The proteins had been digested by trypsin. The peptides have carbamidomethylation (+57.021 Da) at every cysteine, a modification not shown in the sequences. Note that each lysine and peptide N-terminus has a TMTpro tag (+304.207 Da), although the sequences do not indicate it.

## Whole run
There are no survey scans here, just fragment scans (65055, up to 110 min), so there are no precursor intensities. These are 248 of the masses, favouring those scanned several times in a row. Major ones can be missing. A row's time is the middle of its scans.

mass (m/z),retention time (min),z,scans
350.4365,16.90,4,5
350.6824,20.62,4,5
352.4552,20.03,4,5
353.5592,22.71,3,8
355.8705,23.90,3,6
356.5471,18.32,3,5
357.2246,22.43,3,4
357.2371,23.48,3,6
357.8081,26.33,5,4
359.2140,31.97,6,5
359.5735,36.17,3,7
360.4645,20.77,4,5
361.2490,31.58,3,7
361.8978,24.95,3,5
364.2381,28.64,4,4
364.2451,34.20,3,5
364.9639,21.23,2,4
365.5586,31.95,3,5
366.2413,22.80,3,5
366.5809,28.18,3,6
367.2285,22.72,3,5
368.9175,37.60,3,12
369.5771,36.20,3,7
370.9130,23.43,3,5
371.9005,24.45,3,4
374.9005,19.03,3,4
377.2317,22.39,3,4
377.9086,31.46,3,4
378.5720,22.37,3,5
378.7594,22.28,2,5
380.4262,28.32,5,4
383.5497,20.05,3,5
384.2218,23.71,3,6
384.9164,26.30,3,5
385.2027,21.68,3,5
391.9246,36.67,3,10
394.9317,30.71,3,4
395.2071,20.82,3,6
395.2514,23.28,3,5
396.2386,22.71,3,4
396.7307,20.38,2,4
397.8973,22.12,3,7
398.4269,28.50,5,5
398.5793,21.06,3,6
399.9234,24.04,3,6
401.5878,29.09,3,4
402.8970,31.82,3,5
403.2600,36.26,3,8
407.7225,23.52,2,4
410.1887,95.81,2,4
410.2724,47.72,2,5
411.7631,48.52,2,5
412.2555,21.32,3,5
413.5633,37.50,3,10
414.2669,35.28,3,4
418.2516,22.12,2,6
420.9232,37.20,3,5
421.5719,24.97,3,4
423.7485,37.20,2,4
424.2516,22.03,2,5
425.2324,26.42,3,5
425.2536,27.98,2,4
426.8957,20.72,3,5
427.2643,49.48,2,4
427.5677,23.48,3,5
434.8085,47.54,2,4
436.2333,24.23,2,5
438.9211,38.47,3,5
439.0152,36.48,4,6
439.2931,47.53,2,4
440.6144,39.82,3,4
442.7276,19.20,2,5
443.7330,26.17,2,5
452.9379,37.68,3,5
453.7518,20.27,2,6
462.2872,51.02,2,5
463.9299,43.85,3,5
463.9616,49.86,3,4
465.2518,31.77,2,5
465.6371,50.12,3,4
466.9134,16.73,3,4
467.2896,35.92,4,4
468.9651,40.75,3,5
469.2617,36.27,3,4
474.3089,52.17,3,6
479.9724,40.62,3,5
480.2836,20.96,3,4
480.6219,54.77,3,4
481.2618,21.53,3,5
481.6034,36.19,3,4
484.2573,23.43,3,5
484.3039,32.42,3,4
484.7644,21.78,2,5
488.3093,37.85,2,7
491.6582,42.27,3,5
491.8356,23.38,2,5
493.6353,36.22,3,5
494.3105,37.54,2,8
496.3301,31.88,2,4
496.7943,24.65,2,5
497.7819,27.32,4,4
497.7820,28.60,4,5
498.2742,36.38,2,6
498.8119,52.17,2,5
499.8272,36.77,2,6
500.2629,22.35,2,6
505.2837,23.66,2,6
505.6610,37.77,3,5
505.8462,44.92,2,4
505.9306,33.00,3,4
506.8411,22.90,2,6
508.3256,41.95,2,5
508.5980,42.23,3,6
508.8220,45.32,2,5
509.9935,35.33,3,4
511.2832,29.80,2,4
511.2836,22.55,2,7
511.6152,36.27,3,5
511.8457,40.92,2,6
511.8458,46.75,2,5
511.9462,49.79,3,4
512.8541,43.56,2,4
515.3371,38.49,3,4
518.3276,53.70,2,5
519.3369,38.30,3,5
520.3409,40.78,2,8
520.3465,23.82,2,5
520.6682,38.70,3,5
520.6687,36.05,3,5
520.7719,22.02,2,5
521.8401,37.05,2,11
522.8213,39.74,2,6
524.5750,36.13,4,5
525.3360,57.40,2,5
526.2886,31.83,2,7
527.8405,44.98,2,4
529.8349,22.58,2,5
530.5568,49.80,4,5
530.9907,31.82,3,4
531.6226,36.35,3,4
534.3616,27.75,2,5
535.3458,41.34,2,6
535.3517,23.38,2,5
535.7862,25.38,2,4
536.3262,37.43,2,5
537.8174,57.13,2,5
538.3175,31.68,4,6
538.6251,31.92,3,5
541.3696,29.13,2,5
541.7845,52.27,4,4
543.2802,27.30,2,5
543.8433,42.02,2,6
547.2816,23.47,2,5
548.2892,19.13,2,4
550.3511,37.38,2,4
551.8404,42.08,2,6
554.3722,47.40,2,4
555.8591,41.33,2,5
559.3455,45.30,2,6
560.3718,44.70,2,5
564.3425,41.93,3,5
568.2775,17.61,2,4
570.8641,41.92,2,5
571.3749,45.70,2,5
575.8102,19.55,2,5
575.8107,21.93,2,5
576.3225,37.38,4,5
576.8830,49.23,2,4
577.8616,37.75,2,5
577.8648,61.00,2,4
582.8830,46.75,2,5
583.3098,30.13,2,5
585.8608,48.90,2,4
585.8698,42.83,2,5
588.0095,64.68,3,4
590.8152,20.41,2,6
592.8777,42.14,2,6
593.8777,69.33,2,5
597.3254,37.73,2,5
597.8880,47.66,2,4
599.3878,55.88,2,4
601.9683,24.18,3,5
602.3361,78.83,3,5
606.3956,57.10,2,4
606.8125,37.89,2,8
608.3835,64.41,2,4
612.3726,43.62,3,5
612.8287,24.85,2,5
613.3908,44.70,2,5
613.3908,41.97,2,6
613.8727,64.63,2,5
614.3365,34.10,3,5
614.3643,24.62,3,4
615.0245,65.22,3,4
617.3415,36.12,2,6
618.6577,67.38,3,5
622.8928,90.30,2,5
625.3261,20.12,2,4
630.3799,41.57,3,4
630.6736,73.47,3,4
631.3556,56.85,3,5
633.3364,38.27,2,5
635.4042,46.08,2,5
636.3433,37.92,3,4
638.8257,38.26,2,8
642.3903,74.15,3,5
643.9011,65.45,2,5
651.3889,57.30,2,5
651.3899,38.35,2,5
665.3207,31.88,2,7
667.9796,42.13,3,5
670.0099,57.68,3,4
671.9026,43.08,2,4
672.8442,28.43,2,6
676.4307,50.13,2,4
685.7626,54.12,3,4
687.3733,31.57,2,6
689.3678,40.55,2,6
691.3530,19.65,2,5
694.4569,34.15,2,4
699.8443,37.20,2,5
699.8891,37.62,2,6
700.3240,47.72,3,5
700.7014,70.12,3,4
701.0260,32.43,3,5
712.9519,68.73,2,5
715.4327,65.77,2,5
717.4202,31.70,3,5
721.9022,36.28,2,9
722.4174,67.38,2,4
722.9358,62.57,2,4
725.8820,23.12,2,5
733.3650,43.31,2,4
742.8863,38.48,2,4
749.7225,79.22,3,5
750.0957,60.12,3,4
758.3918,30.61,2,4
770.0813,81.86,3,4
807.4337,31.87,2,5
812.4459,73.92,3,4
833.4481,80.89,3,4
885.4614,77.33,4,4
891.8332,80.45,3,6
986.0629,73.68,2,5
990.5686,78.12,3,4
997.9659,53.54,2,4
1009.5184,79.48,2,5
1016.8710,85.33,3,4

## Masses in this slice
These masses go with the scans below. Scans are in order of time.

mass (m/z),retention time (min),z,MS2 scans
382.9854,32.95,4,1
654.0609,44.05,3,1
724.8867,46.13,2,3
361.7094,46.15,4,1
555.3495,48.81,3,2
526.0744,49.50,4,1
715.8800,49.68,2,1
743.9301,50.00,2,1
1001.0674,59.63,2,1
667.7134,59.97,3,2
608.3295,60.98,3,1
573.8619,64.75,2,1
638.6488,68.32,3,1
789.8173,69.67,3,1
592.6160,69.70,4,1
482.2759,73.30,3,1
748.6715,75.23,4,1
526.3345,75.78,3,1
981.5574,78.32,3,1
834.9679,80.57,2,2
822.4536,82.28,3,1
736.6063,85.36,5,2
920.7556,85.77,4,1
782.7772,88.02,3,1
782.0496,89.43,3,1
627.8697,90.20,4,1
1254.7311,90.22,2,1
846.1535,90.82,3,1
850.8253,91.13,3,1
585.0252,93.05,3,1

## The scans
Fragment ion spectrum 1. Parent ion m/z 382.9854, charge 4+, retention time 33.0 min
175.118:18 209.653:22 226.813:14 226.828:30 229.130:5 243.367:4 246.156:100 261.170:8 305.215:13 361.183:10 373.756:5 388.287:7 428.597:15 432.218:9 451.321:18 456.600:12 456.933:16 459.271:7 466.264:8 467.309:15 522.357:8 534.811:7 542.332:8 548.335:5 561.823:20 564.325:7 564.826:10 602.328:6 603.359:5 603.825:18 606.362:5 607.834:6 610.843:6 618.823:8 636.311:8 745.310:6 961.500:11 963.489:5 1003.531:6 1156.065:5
Matches:
* RKGFADAR (confident)
Assignments: 175.118 = y1 | 246.156 = y2 | 361.183 = y3 | 432.218 = y4 | 636.311 = y6 | 534.811 = y7(2+) | 428.597 = b6(3+) | 229.130 = y2-17 | 467.309 = b3-17(2+) | 305.215 = tag ion

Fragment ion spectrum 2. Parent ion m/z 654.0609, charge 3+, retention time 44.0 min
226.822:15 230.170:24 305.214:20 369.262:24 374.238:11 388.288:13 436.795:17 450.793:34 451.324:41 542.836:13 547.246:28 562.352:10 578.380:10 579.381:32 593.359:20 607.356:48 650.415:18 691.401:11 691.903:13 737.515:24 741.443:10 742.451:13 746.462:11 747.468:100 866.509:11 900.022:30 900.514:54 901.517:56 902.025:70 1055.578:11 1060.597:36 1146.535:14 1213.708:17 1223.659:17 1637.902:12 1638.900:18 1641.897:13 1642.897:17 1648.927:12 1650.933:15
Matches:
* KYPSEPAQK (confident)
Assignments: 451.324 = y1 | 579.381 = y2 | 650.415 = y3 | 747.468 = y4 | 374.238 = y4(2+) | 1060.597 = y7 | 1223.659 = y8 | 737.515 = b1 | 369.262 = b1(2+) | 450.793 = b2(2+) | 542.836 = b4(2+) | 1213.708 = b5 | 607.356 = b5(2+) | 691.401 = b7(2+) | 562.352 = y2-17 | 305.214 = tag ion | 691.903 = b7(2+) iso1

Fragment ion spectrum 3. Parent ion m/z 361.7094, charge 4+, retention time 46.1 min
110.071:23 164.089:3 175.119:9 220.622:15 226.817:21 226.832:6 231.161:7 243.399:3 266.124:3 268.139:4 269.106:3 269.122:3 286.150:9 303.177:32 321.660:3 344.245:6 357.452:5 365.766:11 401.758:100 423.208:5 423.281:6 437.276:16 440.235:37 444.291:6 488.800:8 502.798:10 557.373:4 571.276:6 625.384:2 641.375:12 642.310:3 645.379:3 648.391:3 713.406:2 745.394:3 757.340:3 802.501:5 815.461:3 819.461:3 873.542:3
Matches:
* RLLDAMHQR (confident)
Assignments: 175.119 = y1 | 303.177 = y2 | 440.235 = y3 | 220.622 = y3(2+) | 571.276 = y4 | 642.310 = y5 | 321.660 = y5(2+) | 757.340 = y6 | 231.161 = b1(2+) | 344.245 = b3(2+) | 802.501 = b4 | 401.758 = b4(2+) | 873.542 = b5 | 437.276 = b5(2+) | 502.798 = b6(2+) | 286.150 = y2-17 | 423.208 = y3-17 | 557.373 = b2-17 | 357.452 = precursor-17(4+) | 266.124 = internal-HQ | 269.106 = internal-MH | 110.071 = imm. H

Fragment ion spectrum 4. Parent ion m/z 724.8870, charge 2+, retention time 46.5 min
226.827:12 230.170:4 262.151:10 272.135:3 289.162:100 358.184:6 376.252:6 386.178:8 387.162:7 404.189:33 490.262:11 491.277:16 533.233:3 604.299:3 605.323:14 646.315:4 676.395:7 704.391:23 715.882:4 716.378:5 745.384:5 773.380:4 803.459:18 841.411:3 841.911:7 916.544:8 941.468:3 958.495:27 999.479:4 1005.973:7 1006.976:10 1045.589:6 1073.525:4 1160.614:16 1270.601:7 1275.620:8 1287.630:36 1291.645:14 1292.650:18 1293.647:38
Matches:
* ADNVVLEN[Deamidated]GGR (confident)
Assignments: 289.162 = y3 | 404.189 = y4 | 533.233 = y5 | 646.315 = y6 | 745.384 = y7 | 958.495 = y9 | 1073.525 = y10 | 376.252 = b1 | 491.277 = b2 | 605.323 = b3 | 704.391 = b4 | 803.459 = b5 | 916.544 = b6 | 1045.589 = b7 | 1160.614 = b8 | 272.135 = y3-17 | 386.178 = y4-18 | 387.162 = y4-17 | 941.468 = y9-17 | 676.395 = a4 | 715.882 = precursor-18(2+) | 716.378 = precursor-17(2+)

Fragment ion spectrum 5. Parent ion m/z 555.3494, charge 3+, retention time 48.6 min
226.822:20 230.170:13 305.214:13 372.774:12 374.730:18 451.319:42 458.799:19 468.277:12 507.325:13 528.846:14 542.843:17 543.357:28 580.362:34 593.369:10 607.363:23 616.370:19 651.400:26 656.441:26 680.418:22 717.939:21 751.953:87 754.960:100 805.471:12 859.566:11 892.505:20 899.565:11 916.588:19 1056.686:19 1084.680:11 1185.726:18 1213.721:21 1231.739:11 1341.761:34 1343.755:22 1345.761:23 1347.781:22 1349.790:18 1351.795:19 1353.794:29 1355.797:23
Matches:
* RVLVSGPAEK (confident)
Assignments: 451.319 = y1 | 580.362 = y2 | 651.400 = y3 | 374.730 = y4(2+) | 805.471 = y5 | 892.505 = y6 | 859.566 = b5 | 916.588 = b6 | 458.799 = b6(2+) | 507.325 = b7(2+) | 1084.680 = b8 | 542.843 = b8(2+) | 1213.721 = b9 | 607.363 = b9(2+) | 543.357 = b2-17 | 656.441 = b3-17 | 899.565 = b6-17 | 1056.686 = a8 | 1185.726 = a9 | 305.214 = tag ion

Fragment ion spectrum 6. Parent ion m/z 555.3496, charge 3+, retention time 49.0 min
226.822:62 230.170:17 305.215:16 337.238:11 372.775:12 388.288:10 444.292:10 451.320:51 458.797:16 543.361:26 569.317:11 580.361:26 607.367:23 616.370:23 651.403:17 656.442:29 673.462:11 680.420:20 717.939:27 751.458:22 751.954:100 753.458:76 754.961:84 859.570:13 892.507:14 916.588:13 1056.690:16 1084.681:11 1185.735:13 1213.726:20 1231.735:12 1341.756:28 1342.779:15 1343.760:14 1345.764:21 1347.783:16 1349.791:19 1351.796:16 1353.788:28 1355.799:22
Same precursor as scan 5 and at about the same time. Recurring here: that scan's b6(2+), b8, b9, b9(2+), y1, y2, y3 and y6.
Matches:
* RVLVSGPAEK (confident)
Assignments: 451.320 = y1 | 580.361 = y2 | 651.403 = y3 | 892.507 = y6 | 673.462 = b3 | 337.238 = b3(2+) | 859.570 = b5 | 916.588 = b6 | 458.797 = b6(2+) | 1084.681 = b8 | 1213.726 = b9 | 607.367 = b9(2+) | 543.361 = b2-17 | 656.442 = b3-17 | 1056.690 = a8 | 1185.735 = a9 | 305.215 = tag ion

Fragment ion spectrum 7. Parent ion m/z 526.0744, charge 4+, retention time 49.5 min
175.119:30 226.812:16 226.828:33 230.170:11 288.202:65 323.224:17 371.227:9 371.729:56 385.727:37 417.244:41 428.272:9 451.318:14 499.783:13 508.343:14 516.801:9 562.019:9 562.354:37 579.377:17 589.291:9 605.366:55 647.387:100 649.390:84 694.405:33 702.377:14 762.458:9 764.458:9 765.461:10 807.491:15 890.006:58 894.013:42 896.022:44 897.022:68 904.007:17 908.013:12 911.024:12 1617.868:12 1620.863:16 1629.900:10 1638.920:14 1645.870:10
Matches:
* KKTELGDELR (confident)
Assignments: 175.119 = y1 | 288.202 = y2 | 417.244 = y3 | 589.291 = y5 | 702.377 = y6 | 562.354 = b7(3+) | 605.366 = b8(3+)

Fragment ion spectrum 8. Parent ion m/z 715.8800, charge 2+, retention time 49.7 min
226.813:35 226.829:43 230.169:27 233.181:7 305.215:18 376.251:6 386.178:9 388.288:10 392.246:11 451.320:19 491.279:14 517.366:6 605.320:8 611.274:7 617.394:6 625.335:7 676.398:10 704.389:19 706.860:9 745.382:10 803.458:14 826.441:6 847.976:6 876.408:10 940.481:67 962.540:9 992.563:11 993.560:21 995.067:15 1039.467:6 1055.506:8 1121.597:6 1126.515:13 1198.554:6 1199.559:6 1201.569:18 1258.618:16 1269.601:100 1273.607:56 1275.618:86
Relative to scan 4, this peptide measures about 18.01 Da lighter. Shared peaks include that scan's b1, b2, b3, b4 and b5. Moved by the same mass: scan 4's y4 to 386.178, y9 to 940.481, y10 to 1055.506.
Matches:
* ADNVVLEN[Ammonia-loss]GGR (leaning)
Assignments: 386.178 = y4 | 826.441 = y8 | 940.481 = y9 | 1055.506 = y10 | 376.251 = b1 | 491.279 = b2 | 605.320 = b3 | 704.389 = b4 | 803.458 = b5 | 611.274 = y6-17 | 676.398 = a4 | 305.215 = tag ion

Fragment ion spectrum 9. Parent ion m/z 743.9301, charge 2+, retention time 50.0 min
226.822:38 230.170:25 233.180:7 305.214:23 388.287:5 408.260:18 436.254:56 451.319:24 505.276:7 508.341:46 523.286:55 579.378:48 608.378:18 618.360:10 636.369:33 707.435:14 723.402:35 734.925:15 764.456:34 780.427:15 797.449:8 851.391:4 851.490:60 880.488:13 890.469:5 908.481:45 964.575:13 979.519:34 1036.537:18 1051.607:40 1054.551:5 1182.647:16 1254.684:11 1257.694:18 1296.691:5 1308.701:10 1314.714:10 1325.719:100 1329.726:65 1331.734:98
Matches:
* MSISGQAGK (confident)
Assignments: 451.319 = y1 | 508.341 = y2 | 579.378 = y3 | 707.435 = y4 | 764.456 = y5 | 851.490 = y6 | 964.575 = y7 | 1051.607 = y8 | 436.254 = b1 | 523.286 = b2 | 636.369 = b3 | 723.402 = b4 | 780.427 = b5 | 908.481 = b6 | 979.519 = b7 | 1036.537 = b8 | 505.276 = b2-18 | 618.360 = b3-18 | 890.469 = b6-18 | 408.260 = a1 | 608.378 = a3 | 880.488 = a6 | 734.925 = precursor-18(2+) | 305.214 = tag ion

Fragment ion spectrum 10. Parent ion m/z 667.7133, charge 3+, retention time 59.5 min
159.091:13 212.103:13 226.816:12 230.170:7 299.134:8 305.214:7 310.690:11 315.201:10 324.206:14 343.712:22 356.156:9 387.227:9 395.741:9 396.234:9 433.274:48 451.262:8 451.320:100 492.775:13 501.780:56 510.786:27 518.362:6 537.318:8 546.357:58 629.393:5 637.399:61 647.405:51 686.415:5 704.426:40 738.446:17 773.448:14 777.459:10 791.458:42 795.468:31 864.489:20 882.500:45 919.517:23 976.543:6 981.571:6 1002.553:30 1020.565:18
Matches:
* QITGSQTVSGTWK (confident)
Assignments: 451.320 = y1 | 637.399 = y2 | 738.446 = y3 | 795.468 = y4 | 882.500 = y5 | 981.571 = y6 | 433.274 = b1 | 546.357 = b2 | 647.405 = b3 | 704.426 = b4 | 791.458 = b5 | 919.517 = b6 | 1020.565 = b7 | 310.690 = y2-17(2+) | 777.459 = y4-18 | 864.489 = y5-18 | 629.393 = b3-18 | 686.415 = b4-18 | 773.448 = b5-18 | 1002.553 = b7-18 | 518.362 = a2 | 159.091 = imm. W | 305.214 = tag ion

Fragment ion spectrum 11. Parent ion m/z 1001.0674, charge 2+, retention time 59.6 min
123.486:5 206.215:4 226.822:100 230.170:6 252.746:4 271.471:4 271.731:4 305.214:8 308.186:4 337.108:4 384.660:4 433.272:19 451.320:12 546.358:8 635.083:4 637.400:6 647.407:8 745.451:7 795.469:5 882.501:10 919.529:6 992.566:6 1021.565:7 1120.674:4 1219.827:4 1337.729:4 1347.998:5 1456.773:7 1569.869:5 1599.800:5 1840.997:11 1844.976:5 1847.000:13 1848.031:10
Same neutral mass as scan 10, at another charge and at about the same time. Recurring here: scan 10's b1, b2, b3, y1, y2, y4 and y5.
Matches:
* QITGSQTVSGTWK (confident)
Assignments: 451.320 = y1 | 637.400 = y2 | 795.469 = y4 | 882.501 = y5 | 433.272 = b1 | 546.358 = b2 | 647.407 = b3 | 305.214 = tag ion

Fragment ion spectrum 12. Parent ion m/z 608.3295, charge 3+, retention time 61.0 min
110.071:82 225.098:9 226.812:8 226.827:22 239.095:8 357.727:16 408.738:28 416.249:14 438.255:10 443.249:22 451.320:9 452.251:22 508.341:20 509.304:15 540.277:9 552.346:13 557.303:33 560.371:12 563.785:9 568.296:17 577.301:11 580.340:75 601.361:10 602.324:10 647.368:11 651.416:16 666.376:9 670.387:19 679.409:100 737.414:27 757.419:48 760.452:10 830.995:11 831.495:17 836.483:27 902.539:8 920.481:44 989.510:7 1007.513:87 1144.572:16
Matches:
* FGAVHSYSIGPVER (confident)
Assignments: 557.303 = y5 | 670.387 = y6 | 757.419 = y7 | 920.481 = y8 | 1007.513 = y9 | 1144.572 = y10 | 509.304 = b2 | 580.340 = b3 | 679.409 = b4 | 408.738 = b5(2+) | 452.251 = b6(2+) | 577.301 = b8(2+) | 540.277 = y5-17 | 989.510 = y9-18 | 563.785 = y10-18(2+) | 443.249 = b6-18(2+) | 568.296 = b8-18(2+) | 552.346 = a3 | 651.416 = a4 | 602.324 = precursor-18(3+) | 225.098 = internal-HS | 110.071 = imm. H

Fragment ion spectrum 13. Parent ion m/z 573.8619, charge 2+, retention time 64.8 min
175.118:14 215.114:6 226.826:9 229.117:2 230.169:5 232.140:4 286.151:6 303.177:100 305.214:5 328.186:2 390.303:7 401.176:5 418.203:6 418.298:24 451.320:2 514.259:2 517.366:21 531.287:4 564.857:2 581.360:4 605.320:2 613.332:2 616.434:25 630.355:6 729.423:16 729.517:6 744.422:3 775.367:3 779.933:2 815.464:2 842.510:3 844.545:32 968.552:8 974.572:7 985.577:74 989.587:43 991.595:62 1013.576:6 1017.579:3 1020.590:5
Matches:
* IVVLDAGR (confident)
Assignments: 175.118 = y1 | 232.140 = y2 | 303.177 = y3 | 418.203 = y4 | 531.287 = y5 | 630.355 = y6 | 729.423 = y7 | 418.298 = b1 | 517.366 = b2 | 616.434 = b3 | 729.517 = b4 | 844.545 = b5 | 215.114 = y2-17 | 286.151 = y3-17 | 401.176 = y4-17 | 514.259 = y5-17 | 613.332 = y6-17 | 390.303 = a1 | 564.857 = precursor-18(2+) | 229.117 = internal-LD | 328.186 = internal-VLD | 305.214 = tag ion

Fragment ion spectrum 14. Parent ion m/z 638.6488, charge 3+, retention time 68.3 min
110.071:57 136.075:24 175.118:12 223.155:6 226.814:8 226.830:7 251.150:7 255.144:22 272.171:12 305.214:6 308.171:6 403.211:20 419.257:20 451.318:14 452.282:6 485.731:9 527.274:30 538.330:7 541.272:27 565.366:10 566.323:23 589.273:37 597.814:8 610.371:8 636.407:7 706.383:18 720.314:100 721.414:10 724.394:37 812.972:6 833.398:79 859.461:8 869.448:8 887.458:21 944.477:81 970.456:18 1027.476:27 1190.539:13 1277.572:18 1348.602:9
Matches:
* NFASYGHLMGEMPR (confident)
Assignments: 175.118 = y1 | 272.171 = y2 | 403.211 = y3 | 589.273 = y5 | 720.314 = y6 | 833.398 = y7 | 970.456 = y8 | 485.731 = y8(2+) | 1027.476 = y9 | 1190.539 = y10 | 1277.572 = y11 | 1348.602 = y12 | 419.257 = b1 | 566.323 = b2 | 724.394 = b4 | 887.458 = b5 | 944.477 = b6 | 541.272 = b7(2+) | 597.814 = b8(2+) | 255.144 = y2-17 | 706.383 = b4-18 | 869.448 = b5-18 | 538.330 = a2 | 859.461 = a5 | 223.155 = internal-HL-28 | 251.150 = internal-HL | 308.171 = internal-GHL | 110.071 = imm. H | 136.075 = imm. Y | 305.214 = tag ion

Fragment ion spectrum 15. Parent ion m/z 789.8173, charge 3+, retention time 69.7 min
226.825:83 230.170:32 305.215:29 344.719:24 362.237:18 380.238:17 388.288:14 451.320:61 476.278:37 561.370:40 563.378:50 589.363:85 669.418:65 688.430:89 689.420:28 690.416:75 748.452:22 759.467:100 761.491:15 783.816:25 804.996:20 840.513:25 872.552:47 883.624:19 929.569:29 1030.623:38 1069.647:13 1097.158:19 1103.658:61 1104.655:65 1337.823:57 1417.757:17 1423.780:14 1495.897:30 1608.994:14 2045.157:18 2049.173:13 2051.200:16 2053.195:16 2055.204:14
Matches:
* GNIVALGTPDELKK (confident)
Assignments: 451.320 = y1 | 883.624 = y2 | 563.378 = y4(2+) | 1337.823 = y6 | 669.418 = y6(2+) | 1495.897 = y8 | 748.452 = y8(2+) | 1608.994 = y9 | 804.996 = y9(2+) | 840.513 = y10(2+) | 362.237 = b1 | 476.278 = b2 | 589.363 = b3 | 688.430 = b4 | 759.467 = b5 | 872.552 = b6 | 929.569 = b7 | 1030.623 = b8 | 561.370 = a3 | 783.816 = precursor-18(3+) | 305.215 = tag ion

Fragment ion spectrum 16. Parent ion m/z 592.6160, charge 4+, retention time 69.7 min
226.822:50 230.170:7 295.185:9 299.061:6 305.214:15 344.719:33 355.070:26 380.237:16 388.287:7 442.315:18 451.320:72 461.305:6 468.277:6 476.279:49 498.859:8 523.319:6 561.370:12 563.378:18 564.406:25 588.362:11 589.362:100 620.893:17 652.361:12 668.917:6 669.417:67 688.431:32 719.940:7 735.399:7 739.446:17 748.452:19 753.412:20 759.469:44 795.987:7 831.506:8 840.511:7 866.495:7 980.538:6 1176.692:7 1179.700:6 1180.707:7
The same neutral mass as scan 15, in a different charge state and at about the same time. The peaks in common include scan 15's b3, b4, b5, y1, y4(2+), y6(2+), y8(2+) and y10(2+).
Matches:
* GNIVALGTPDELKK (confident)
Assignments: 451.320 = y1 | 442.315 = y2(2+) | 498.859 = y3(2+) | 563.378 = y4(2+) | 620.893 = y5(2+) | 669.417 = y6(2+) | 719.940 = y7(2+) | 748.452 = y8(2+) | 840.511 = y10(2+) | 476.279 = b2 | 589.362 = b3 | 688.431 = b4 | 759.469 = b5 | 739.446 = y8-18(2+) | 795.987 = y9-18(2+) | 831.506 = y10-18(2+) | 561.370 = a3 | 588.362 = precursor-17(4+) | 305.214 = tag ion

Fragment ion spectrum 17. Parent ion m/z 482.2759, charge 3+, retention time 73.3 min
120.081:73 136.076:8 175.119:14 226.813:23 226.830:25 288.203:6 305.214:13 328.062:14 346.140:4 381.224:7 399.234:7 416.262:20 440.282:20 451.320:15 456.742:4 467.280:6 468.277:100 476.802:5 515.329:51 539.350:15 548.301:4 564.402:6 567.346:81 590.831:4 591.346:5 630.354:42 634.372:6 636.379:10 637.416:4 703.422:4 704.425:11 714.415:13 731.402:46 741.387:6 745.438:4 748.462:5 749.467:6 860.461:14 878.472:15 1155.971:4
Matches:
* YVFTDVQLR (confident)
Assignments: 175.119 = y1 | 288.203 = y2 | 416.262 = y3 | 515.329 = y4 | 630.354 = y5 | 731.402 = y6 | 878.472 = y7 | 468.277 = b1 | 567.346 = b2 | 714.415 = b3 | 399.234 = y3-17 | 860.461 = y7-18 | 440.282 = a1 | 539.350 = a2 | 120.081 = imm. F | 136.076 = imm. Y | 305.214 = tag ion

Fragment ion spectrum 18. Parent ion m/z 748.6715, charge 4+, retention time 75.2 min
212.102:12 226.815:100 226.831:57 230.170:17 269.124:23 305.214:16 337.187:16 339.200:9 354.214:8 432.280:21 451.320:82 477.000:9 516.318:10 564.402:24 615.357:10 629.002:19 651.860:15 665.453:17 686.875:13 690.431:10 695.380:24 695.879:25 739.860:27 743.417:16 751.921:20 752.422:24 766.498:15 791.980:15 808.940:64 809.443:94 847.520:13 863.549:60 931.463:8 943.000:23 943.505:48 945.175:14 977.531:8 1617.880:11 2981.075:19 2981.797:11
Matches:
* DKYGTESLNPNGLMPTTLK (confident)
Assignments: 451.320 = y1 | 564.402 = y2 | 665.453 = y3 | 766.498 = y4 | 863.549 = y5 | 432.280 = y5(2+) | 651.860 = b6(2+) | 695.380 = b7(2+) | 751.921 = b8(2+) | 808.940 = b9(2+) | 943.000 = b12(2+) | 269.124 = internal-PNG | 305.214 = tag ion | 695.879 = b7(2+) iso1 | 752.422 = b8(2+) iso1 | 809.443 = b9(2+) iso1 | 943.505 = b12(2+) iso1

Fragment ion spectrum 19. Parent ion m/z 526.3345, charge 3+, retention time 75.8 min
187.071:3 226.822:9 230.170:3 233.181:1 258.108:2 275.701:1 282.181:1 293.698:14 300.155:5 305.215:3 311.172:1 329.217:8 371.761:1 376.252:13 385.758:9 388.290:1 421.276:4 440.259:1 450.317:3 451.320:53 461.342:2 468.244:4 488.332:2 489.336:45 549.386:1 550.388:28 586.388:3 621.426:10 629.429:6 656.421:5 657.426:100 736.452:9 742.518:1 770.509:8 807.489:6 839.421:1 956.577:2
Matches:
* ALPAIADAVK (confident)
Assignments: 451.320 = y1 | 550.388 = y2 | 275.701 = y2(2+) | 621.426 = y3 | 736.452 = y4 | 807.489 = y5 | 376.252 = b1 | 489.336 = b2 | 586.388 = b3 | 657.426 = b4 | 770.509 = b5 | 956.577 = b7 | 461.342 = a2 | 629.429 = a4 | 742.518 = a5 | 187.071 = internal-AD | 258.108 = internal-ADA | 282.181 = internal-LPA | 300.155 = internal-IAD | 468.244 = internal-PAIAD | 305.215 = tag ion

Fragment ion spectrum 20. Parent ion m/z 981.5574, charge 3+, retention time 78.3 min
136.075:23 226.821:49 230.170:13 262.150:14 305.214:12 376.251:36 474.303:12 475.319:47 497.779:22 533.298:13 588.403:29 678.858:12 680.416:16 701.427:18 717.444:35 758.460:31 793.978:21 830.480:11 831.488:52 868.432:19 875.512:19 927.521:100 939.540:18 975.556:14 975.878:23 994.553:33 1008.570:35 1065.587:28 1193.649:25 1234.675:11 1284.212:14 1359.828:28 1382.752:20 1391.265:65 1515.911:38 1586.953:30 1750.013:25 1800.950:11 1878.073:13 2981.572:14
Matches:
* AVIENYAQYAGVKPEQVLVSR (confident)
Assignments: 262.150 = y2 | 474.303 = y4 | 701.427 = y6 | 927.521 = y8 | 1359.828 = y9 | 680.416 = y9(2+) | 1515.911 = y11 | 758.460 = y11(2+) | 1586.953 = y12 | 793.978 = y12(2+) | 1750.013 = y13 | 875.512 = y13(2+) | 1878.073 = y14 | 939.540 = y14(2+) | 1234.675 = y19(2+) | 1284.212 = y20(2+) | 376.251 = b1 | 475.319 = b2 | 588.403 = b3 | 717.444 = b4 | 831.488 = b5 | 994.553 = b6 | 1065.587 = b7 | 1193.649 = b8 | 1008.570 = b13(2+) | 975.556 = precursor-18(3+) | 975.878 = precursor-17(3+) | 136.075 = imm. Y | 305.214 = tag ion

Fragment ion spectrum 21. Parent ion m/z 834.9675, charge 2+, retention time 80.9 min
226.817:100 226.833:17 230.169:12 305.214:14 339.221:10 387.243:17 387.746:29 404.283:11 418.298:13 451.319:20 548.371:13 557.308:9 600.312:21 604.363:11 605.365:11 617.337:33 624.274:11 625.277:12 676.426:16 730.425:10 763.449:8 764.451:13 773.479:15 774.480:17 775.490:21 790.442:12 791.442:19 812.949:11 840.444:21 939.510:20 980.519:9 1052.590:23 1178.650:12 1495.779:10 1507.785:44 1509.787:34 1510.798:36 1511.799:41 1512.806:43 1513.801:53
Matches:
* GETFTVLPPTFR (fairly confident)
Assignments: 617.337 = y5 | 730.425 = y6 | 1178.650 = y10 | 840.444 = b5 | 939.510 = b6 | 1052.590 = b7 | 600.312 = y5-17 | 305.214 = tag ion
Probable second peptide in the scan: IEGWPPAGWDPSQPPQK (3+, m/z 833.45): 451.319 = y1 | 604.363 = b3 | 676.426 = y3 | 773.479 = y4 | 790.442 = b4

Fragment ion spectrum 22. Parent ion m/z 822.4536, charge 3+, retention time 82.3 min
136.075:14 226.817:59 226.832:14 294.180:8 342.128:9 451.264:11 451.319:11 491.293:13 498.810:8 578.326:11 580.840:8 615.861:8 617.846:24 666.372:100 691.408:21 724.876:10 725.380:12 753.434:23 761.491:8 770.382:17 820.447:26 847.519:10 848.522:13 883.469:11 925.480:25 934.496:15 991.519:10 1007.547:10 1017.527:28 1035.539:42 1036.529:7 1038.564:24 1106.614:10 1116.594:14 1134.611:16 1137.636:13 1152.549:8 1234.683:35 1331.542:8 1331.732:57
Matches:
* WSLEGGTVPPVLGDSHLIQR (confident)
Assignments: 753.434 = y6 | 925.480 = y8 | 1038.564 = y9 | 1137.636 = y10 | 1234.683 = y11 | 617.846 = y11(2+) | 1331.732 = y12 | 666.372 = y12(2+) | 491.293 = b1 | 578.326 = b2 | 691.408 = b3 | 820.447 = b4 | 934.496 = b6 | 1035.539 = b7 | 1134.611 = b8 | 1017.527 = b7-18 | 1116.594 = b8-18 | 1007.547 = a7 | 1106.614 = a8 | 294.180 = internal-VPP | 451.264 = internal-SHLI

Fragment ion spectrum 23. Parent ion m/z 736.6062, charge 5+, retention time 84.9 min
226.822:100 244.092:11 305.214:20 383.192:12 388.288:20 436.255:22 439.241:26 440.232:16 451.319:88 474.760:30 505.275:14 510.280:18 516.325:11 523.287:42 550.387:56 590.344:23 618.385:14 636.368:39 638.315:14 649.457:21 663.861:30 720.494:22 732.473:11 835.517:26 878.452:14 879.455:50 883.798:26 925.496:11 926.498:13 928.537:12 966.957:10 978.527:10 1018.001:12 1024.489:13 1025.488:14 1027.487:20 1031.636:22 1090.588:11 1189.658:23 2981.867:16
Matches:
* MSLQDVETMMPHDLVNAKPVNAVVK (fairly confident)
Assignments: 451.319 = y1 | 550.387 = y2 | 649.457 = y3 | 720.494 = y4 | 436.255 = b1 | 523.287 = b2 | 636.368 = b3 | 879.455 = b5 | 978.527 = b6 | 966.957 = b14(2+) | 883.798 = b18(3+) | 505.275 = b2-18 | 244.092 = internal-QD | 618.385 = internal-NAK | 305.214 = tag ion

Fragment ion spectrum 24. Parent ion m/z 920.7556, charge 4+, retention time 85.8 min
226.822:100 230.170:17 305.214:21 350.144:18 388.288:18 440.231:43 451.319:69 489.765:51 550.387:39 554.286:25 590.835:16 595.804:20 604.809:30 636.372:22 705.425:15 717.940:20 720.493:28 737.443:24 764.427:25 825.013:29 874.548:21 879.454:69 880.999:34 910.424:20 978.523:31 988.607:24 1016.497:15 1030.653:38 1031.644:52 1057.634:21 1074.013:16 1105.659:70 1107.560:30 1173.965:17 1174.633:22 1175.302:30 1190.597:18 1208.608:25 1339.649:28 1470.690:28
Relative to scan 23, this peptide measures about 1.00 Da heavier. The peaks in common include scan 23's b3, b5, b6, y1, y2 and y4.
Matches:
* MSLQDVETMMPHDLVN[Deamidated]AKPVNAVVK (leaning)
* MSLQDVETMMPHDLVNAKPVN[Deamidated]AVVK (doubtful)
Same sequence; the site is what is uncertain.
Assignments for the leading candidate: 451.319 = y1 | 550.387 = y2 | 720.493 = y4 | 1030.653 = y7 | 825.013 = y10(2+) | 874.548 = y11(2+) | 988.607 = y13(2+) | 1105.659 = y15(2+) | 737.443 = y15(3+) | 636.372 = b3 | 764.427 = b4 | 879.454 = b5 | 978.523 = b6 | 1107.560 = b7 | 1208.608 = b8 | 1339.649 = b9 | 1470.690 = b10 | 910.424 = b13(2+) | 1016.497 = b15(2+) | 1074.013 = b16(2+) | 1190.597 = b8-18 | 350.144 = internal-PHD | 305.214 = tag ion

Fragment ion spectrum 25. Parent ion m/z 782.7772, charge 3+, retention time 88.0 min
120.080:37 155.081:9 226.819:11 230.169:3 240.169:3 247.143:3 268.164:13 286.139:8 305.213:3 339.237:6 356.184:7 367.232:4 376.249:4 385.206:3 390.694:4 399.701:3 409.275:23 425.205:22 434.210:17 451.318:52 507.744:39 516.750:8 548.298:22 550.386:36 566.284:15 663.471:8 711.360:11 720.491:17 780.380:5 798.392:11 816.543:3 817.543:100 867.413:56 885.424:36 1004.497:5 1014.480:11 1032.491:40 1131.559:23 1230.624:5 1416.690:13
Matches:
* AGDYSSFVVADIPGLVK (confident)
Assignments: 451.318 = y1 | 550.386 = y2 | 663.471 = y3 | 720.491 = y4 | 817.543 = y5 | 409.275 = y5(2+) | 376.249 = b1 | 548.298 = b3 | 711.360 = b4 | 798.392 = b5 | 885.424 = b6 | 1032.491 = b7 | 1131.559 = b8 | 1230.624 = b9 | 1416.690 = b11 | 780.380 = b5-18 | 867.413 = b6-18 | 1014.480 = b7-18 | 1004.497 = a7 | 155.081 = internal-PG | 247.143 = internal-FV | 268.164 = internal-IPG | 286.139 = internal-VAD | 367.232 = internal-PGLV | 385.206 = internal-VVAD | 120.080 = imm. F | 305.213 = tag ion

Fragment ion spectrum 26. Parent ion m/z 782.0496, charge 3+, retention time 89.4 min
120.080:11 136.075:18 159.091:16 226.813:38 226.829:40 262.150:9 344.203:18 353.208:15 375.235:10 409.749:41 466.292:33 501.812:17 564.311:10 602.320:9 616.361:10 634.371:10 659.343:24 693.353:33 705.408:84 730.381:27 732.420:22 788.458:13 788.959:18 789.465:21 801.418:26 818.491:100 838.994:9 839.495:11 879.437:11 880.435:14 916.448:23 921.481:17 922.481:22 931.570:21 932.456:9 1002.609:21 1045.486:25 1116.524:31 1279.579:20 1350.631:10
Matches:
* MQEWFESGLQQWDISR (fairly confident)
Assignments: 262.150 = y2 | 375.235 = y3 | 932.456 = y7 | 564.311 = b2 | 693.353 = b3 | 879.437 = b4 | 120.080 = imm. F | 159.091 = imm. W

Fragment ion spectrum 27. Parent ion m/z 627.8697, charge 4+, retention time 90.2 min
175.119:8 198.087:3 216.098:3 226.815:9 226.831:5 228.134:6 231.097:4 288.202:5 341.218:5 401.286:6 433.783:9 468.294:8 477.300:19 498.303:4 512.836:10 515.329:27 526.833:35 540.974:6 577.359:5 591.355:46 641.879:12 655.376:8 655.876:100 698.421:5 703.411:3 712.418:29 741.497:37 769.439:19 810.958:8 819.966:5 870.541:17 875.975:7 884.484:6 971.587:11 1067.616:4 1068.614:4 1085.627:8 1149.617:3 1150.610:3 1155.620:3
Matches:
* EKSVEELNTELLNLLR (confident)
Assignments: 175.119 = y1 | 288.202 = y2 | 401.286 = y3 | 515.329 = y4 | 741.497 = y6 | 870.541 = y7 | 971.587 = y8 | 1085.627 = y9 | 433.783 = b2(2+) | 477.300 = b3(2+) | 526.833 = b4(2+) | 591.355 = b5(2+) | 655.876 = b6(2+) | 712.418 = b7(2+) | 769.439 = b8(2+) | 819.966 = b9(2+) | 884.484 = b10(2+) | 498.303 = y4-17 | 1067.616 = y9-18 | 1068.614 = y9-17 | 655.376 = y11-18(2+) | 468.294 = b3-18(2+) | 703.411 = b7-18(2+) | 810.958 = b9-18(2+) | 875.975 = b10-17(2+) | 198.087 = internal-NT-18 | 216.098 = internal-NT | 228.134 = internal-LN | 231.097 = internal-TE | 341.218 = internal-LLN

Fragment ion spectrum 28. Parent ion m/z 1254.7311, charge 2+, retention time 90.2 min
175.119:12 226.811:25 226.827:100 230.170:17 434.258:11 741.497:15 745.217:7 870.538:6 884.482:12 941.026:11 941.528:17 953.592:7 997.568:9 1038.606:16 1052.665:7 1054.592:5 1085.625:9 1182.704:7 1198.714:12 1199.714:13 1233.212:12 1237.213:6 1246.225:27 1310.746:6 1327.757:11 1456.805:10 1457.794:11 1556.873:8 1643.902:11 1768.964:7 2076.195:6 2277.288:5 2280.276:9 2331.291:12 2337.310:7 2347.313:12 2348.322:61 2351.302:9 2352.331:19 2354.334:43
The same neutral mass as scan 27, in a different charge state and at about the same time. Recurring here: that scan's b10(2+), y1, y6, y7 and y9.
Matches:
* EKSVEELNTELLNLLR (confident)
Assignments: 175.119 = y1 | 741.497 = y6 | 870.538 = y7 | 1085.625 = y9 | 1198.714 = y10 | 1327.757 = y11 | 1456.805 = y12 | 434.258 = b1 | 953.592 = b3 | 1052.665 = b4 | 1310.746 = b6 | 884.482 = b10(2+) | 941.026 = b11(2+) | 997.568 = b12(2+) | 1054.592 = b13(2+) | 1246.225 = precursor-17(2+) | 941.528 = b11(2+) iso1 | 1199.714 = y10 iso1

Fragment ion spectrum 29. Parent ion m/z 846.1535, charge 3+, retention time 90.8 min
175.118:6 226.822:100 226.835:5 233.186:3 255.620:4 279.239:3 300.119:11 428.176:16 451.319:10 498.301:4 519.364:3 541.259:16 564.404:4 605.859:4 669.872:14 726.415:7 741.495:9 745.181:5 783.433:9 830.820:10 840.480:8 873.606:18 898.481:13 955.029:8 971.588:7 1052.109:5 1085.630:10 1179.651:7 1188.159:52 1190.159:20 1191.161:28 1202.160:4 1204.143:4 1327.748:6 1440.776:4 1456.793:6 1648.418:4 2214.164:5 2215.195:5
Relative to scan 27, the neutral mass is about 27.99 Da heavier. Shared peaks include scan 27's y1, y6, y8 and y9. Shifted by that mass, divided by the ion's charge: that scan's b6(2+) to 669.872, b7(2+) to 726.415, b8(2+) to 783.433, b10(2+) to 898.481.
Matches:
* EKS[Formyl]VEELNTELLNLLR (fairly confident)
Assignments: 175.118 = y1 | 741.495 = y6 | 971.588 = y8 | 1085.630 = y9 | 1327.748 = y11 | 1456.793 = y12 | 1052.109 = y15(2+) | 669.872 = b6(2+) | 726.415 = b7(2+) | 783.433 = b8(2+) | 898.481 = b10(2+) | 955.029 = b11(2+) | 498.301 = y4-17 | 840.480 = precursor-17(3+)

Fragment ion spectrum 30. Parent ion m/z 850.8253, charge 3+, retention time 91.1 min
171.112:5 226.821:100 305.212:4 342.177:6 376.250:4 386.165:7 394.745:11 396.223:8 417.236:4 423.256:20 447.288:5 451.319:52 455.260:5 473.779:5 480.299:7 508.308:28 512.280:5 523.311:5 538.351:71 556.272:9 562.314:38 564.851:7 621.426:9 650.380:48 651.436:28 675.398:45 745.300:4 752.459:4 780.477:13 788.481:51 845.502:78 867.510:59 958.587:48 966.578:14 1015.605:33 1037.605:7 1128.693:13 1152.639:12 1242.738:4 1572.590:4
Matches:
* AADIIGIGINGVDAVSELSK (confident)
Assignments: 451.319 = y1 | 538.351 = y2 | 651.436 = y3 | 780.477 = y4 | 867.510 = y5 | 966.578 = y6 | 1037.605 = y7 | 1152.639 = y8 | 376.250 = b1 | 447.288 = b2 | 562.314 = b3 | 675.398 = b4 | 788.481 = b5 | 845.502 = b6 | 958.587 = b7 | 1015.605 = b8 | 1128.693 = b9 | 1242.738 = b10 | 171.112 = internal-IG | 342.177 = internal-GING | 386.165 = internal-NGVD | 305.212 = tag ion

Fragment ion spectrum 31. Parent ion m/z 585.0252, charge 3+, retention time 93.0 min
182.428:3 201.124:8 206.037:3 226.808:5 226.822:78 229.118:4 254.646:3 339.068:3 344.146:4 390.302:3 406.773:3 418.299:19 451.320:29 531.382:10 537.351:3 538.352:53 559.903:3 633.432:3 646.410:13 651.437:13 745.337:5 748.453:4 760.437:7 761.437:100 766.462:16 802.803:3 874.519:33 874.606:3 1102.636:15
Matches:
* IIDDILDLSK (leaning)
* LIDDILDISK (doubtful)
The sequence fits with Ile and with Leu.
Assignments for the leading candidate: 451.320 = y1 | 538.352 = y2 | 651.437 = y3 | 766.462 = y4 | 418.299 = b1 | 531.382 = b2 | 646.410 = b3 | 761.437 = b4 | 874.519 = b5 | 1102.636 = b7 | 633.432 = y3-18 | 748.453 = y4-18 | 390.302 = a1 | 201.124 = internal-LS | 229.118 = internal-ID | 344.146 = internal-IDD

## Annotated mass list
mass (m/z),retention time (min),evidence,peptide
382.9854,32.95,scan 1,RKGFADAR
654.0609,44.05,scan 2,KYPSEPAQK
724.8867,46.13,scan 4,ADNVVLEN[Deamidated]GGR
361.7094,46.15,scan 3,RLLDAMHQR
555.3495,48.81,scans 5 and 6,RVLVSGPAEK
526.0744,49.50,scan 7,KKTELGDELR
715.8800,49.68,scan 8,ADNVVLEN[Ammonia-loss]GGR (uncertain)
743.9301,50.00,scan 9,MSISGQAGK
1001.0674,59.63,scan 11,QITGSQTVSGTWK
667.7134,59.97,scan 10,QITGSQTVSGTWK
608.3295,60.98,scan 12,FGAVHSYSIGPVER
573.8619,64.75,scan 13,IVVLDAGR
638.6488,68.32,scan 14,NFASYGHLMGEMPR
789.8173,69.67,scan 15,GNIVALGTPDELKK
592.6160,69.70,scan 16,GNIVALGTPDELKK
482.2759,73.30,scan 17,YVFTDVQLR
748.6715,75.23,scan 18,DKYGTESLNPNGLMPTTLK
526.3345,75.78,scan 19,ALPAIADAVK
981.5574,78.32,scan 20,AVIENYAQYAGVKPEQVLVSR
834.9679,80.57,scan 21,GETFTVLPPTFR
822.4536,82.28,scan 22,WSLEGGTVPPVLGDSHLIQR
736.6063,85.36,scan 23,MSLQDVETMMPHDLVNAKPVNAVVK
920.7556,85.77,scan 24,MSLQDVETMMPHDLVN[Deamidated]AKPVNAVVK (site uncertain)
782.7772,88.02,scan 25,AGDYSSFVVADIPGLVK
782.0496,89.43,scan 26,MQEWFESGLQQWDISR
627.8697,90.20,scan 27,EKSVEELNTELLNLLR
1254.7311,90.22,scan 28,EKSVEELNTELLNLLR
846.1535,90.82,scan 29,EKS[Formyl]VEELNTELLNLLR
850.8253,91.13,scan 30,AADIIGIGINGVDAVSELSK
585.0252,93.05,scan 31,IIDDILDLSK (I or L uncertain)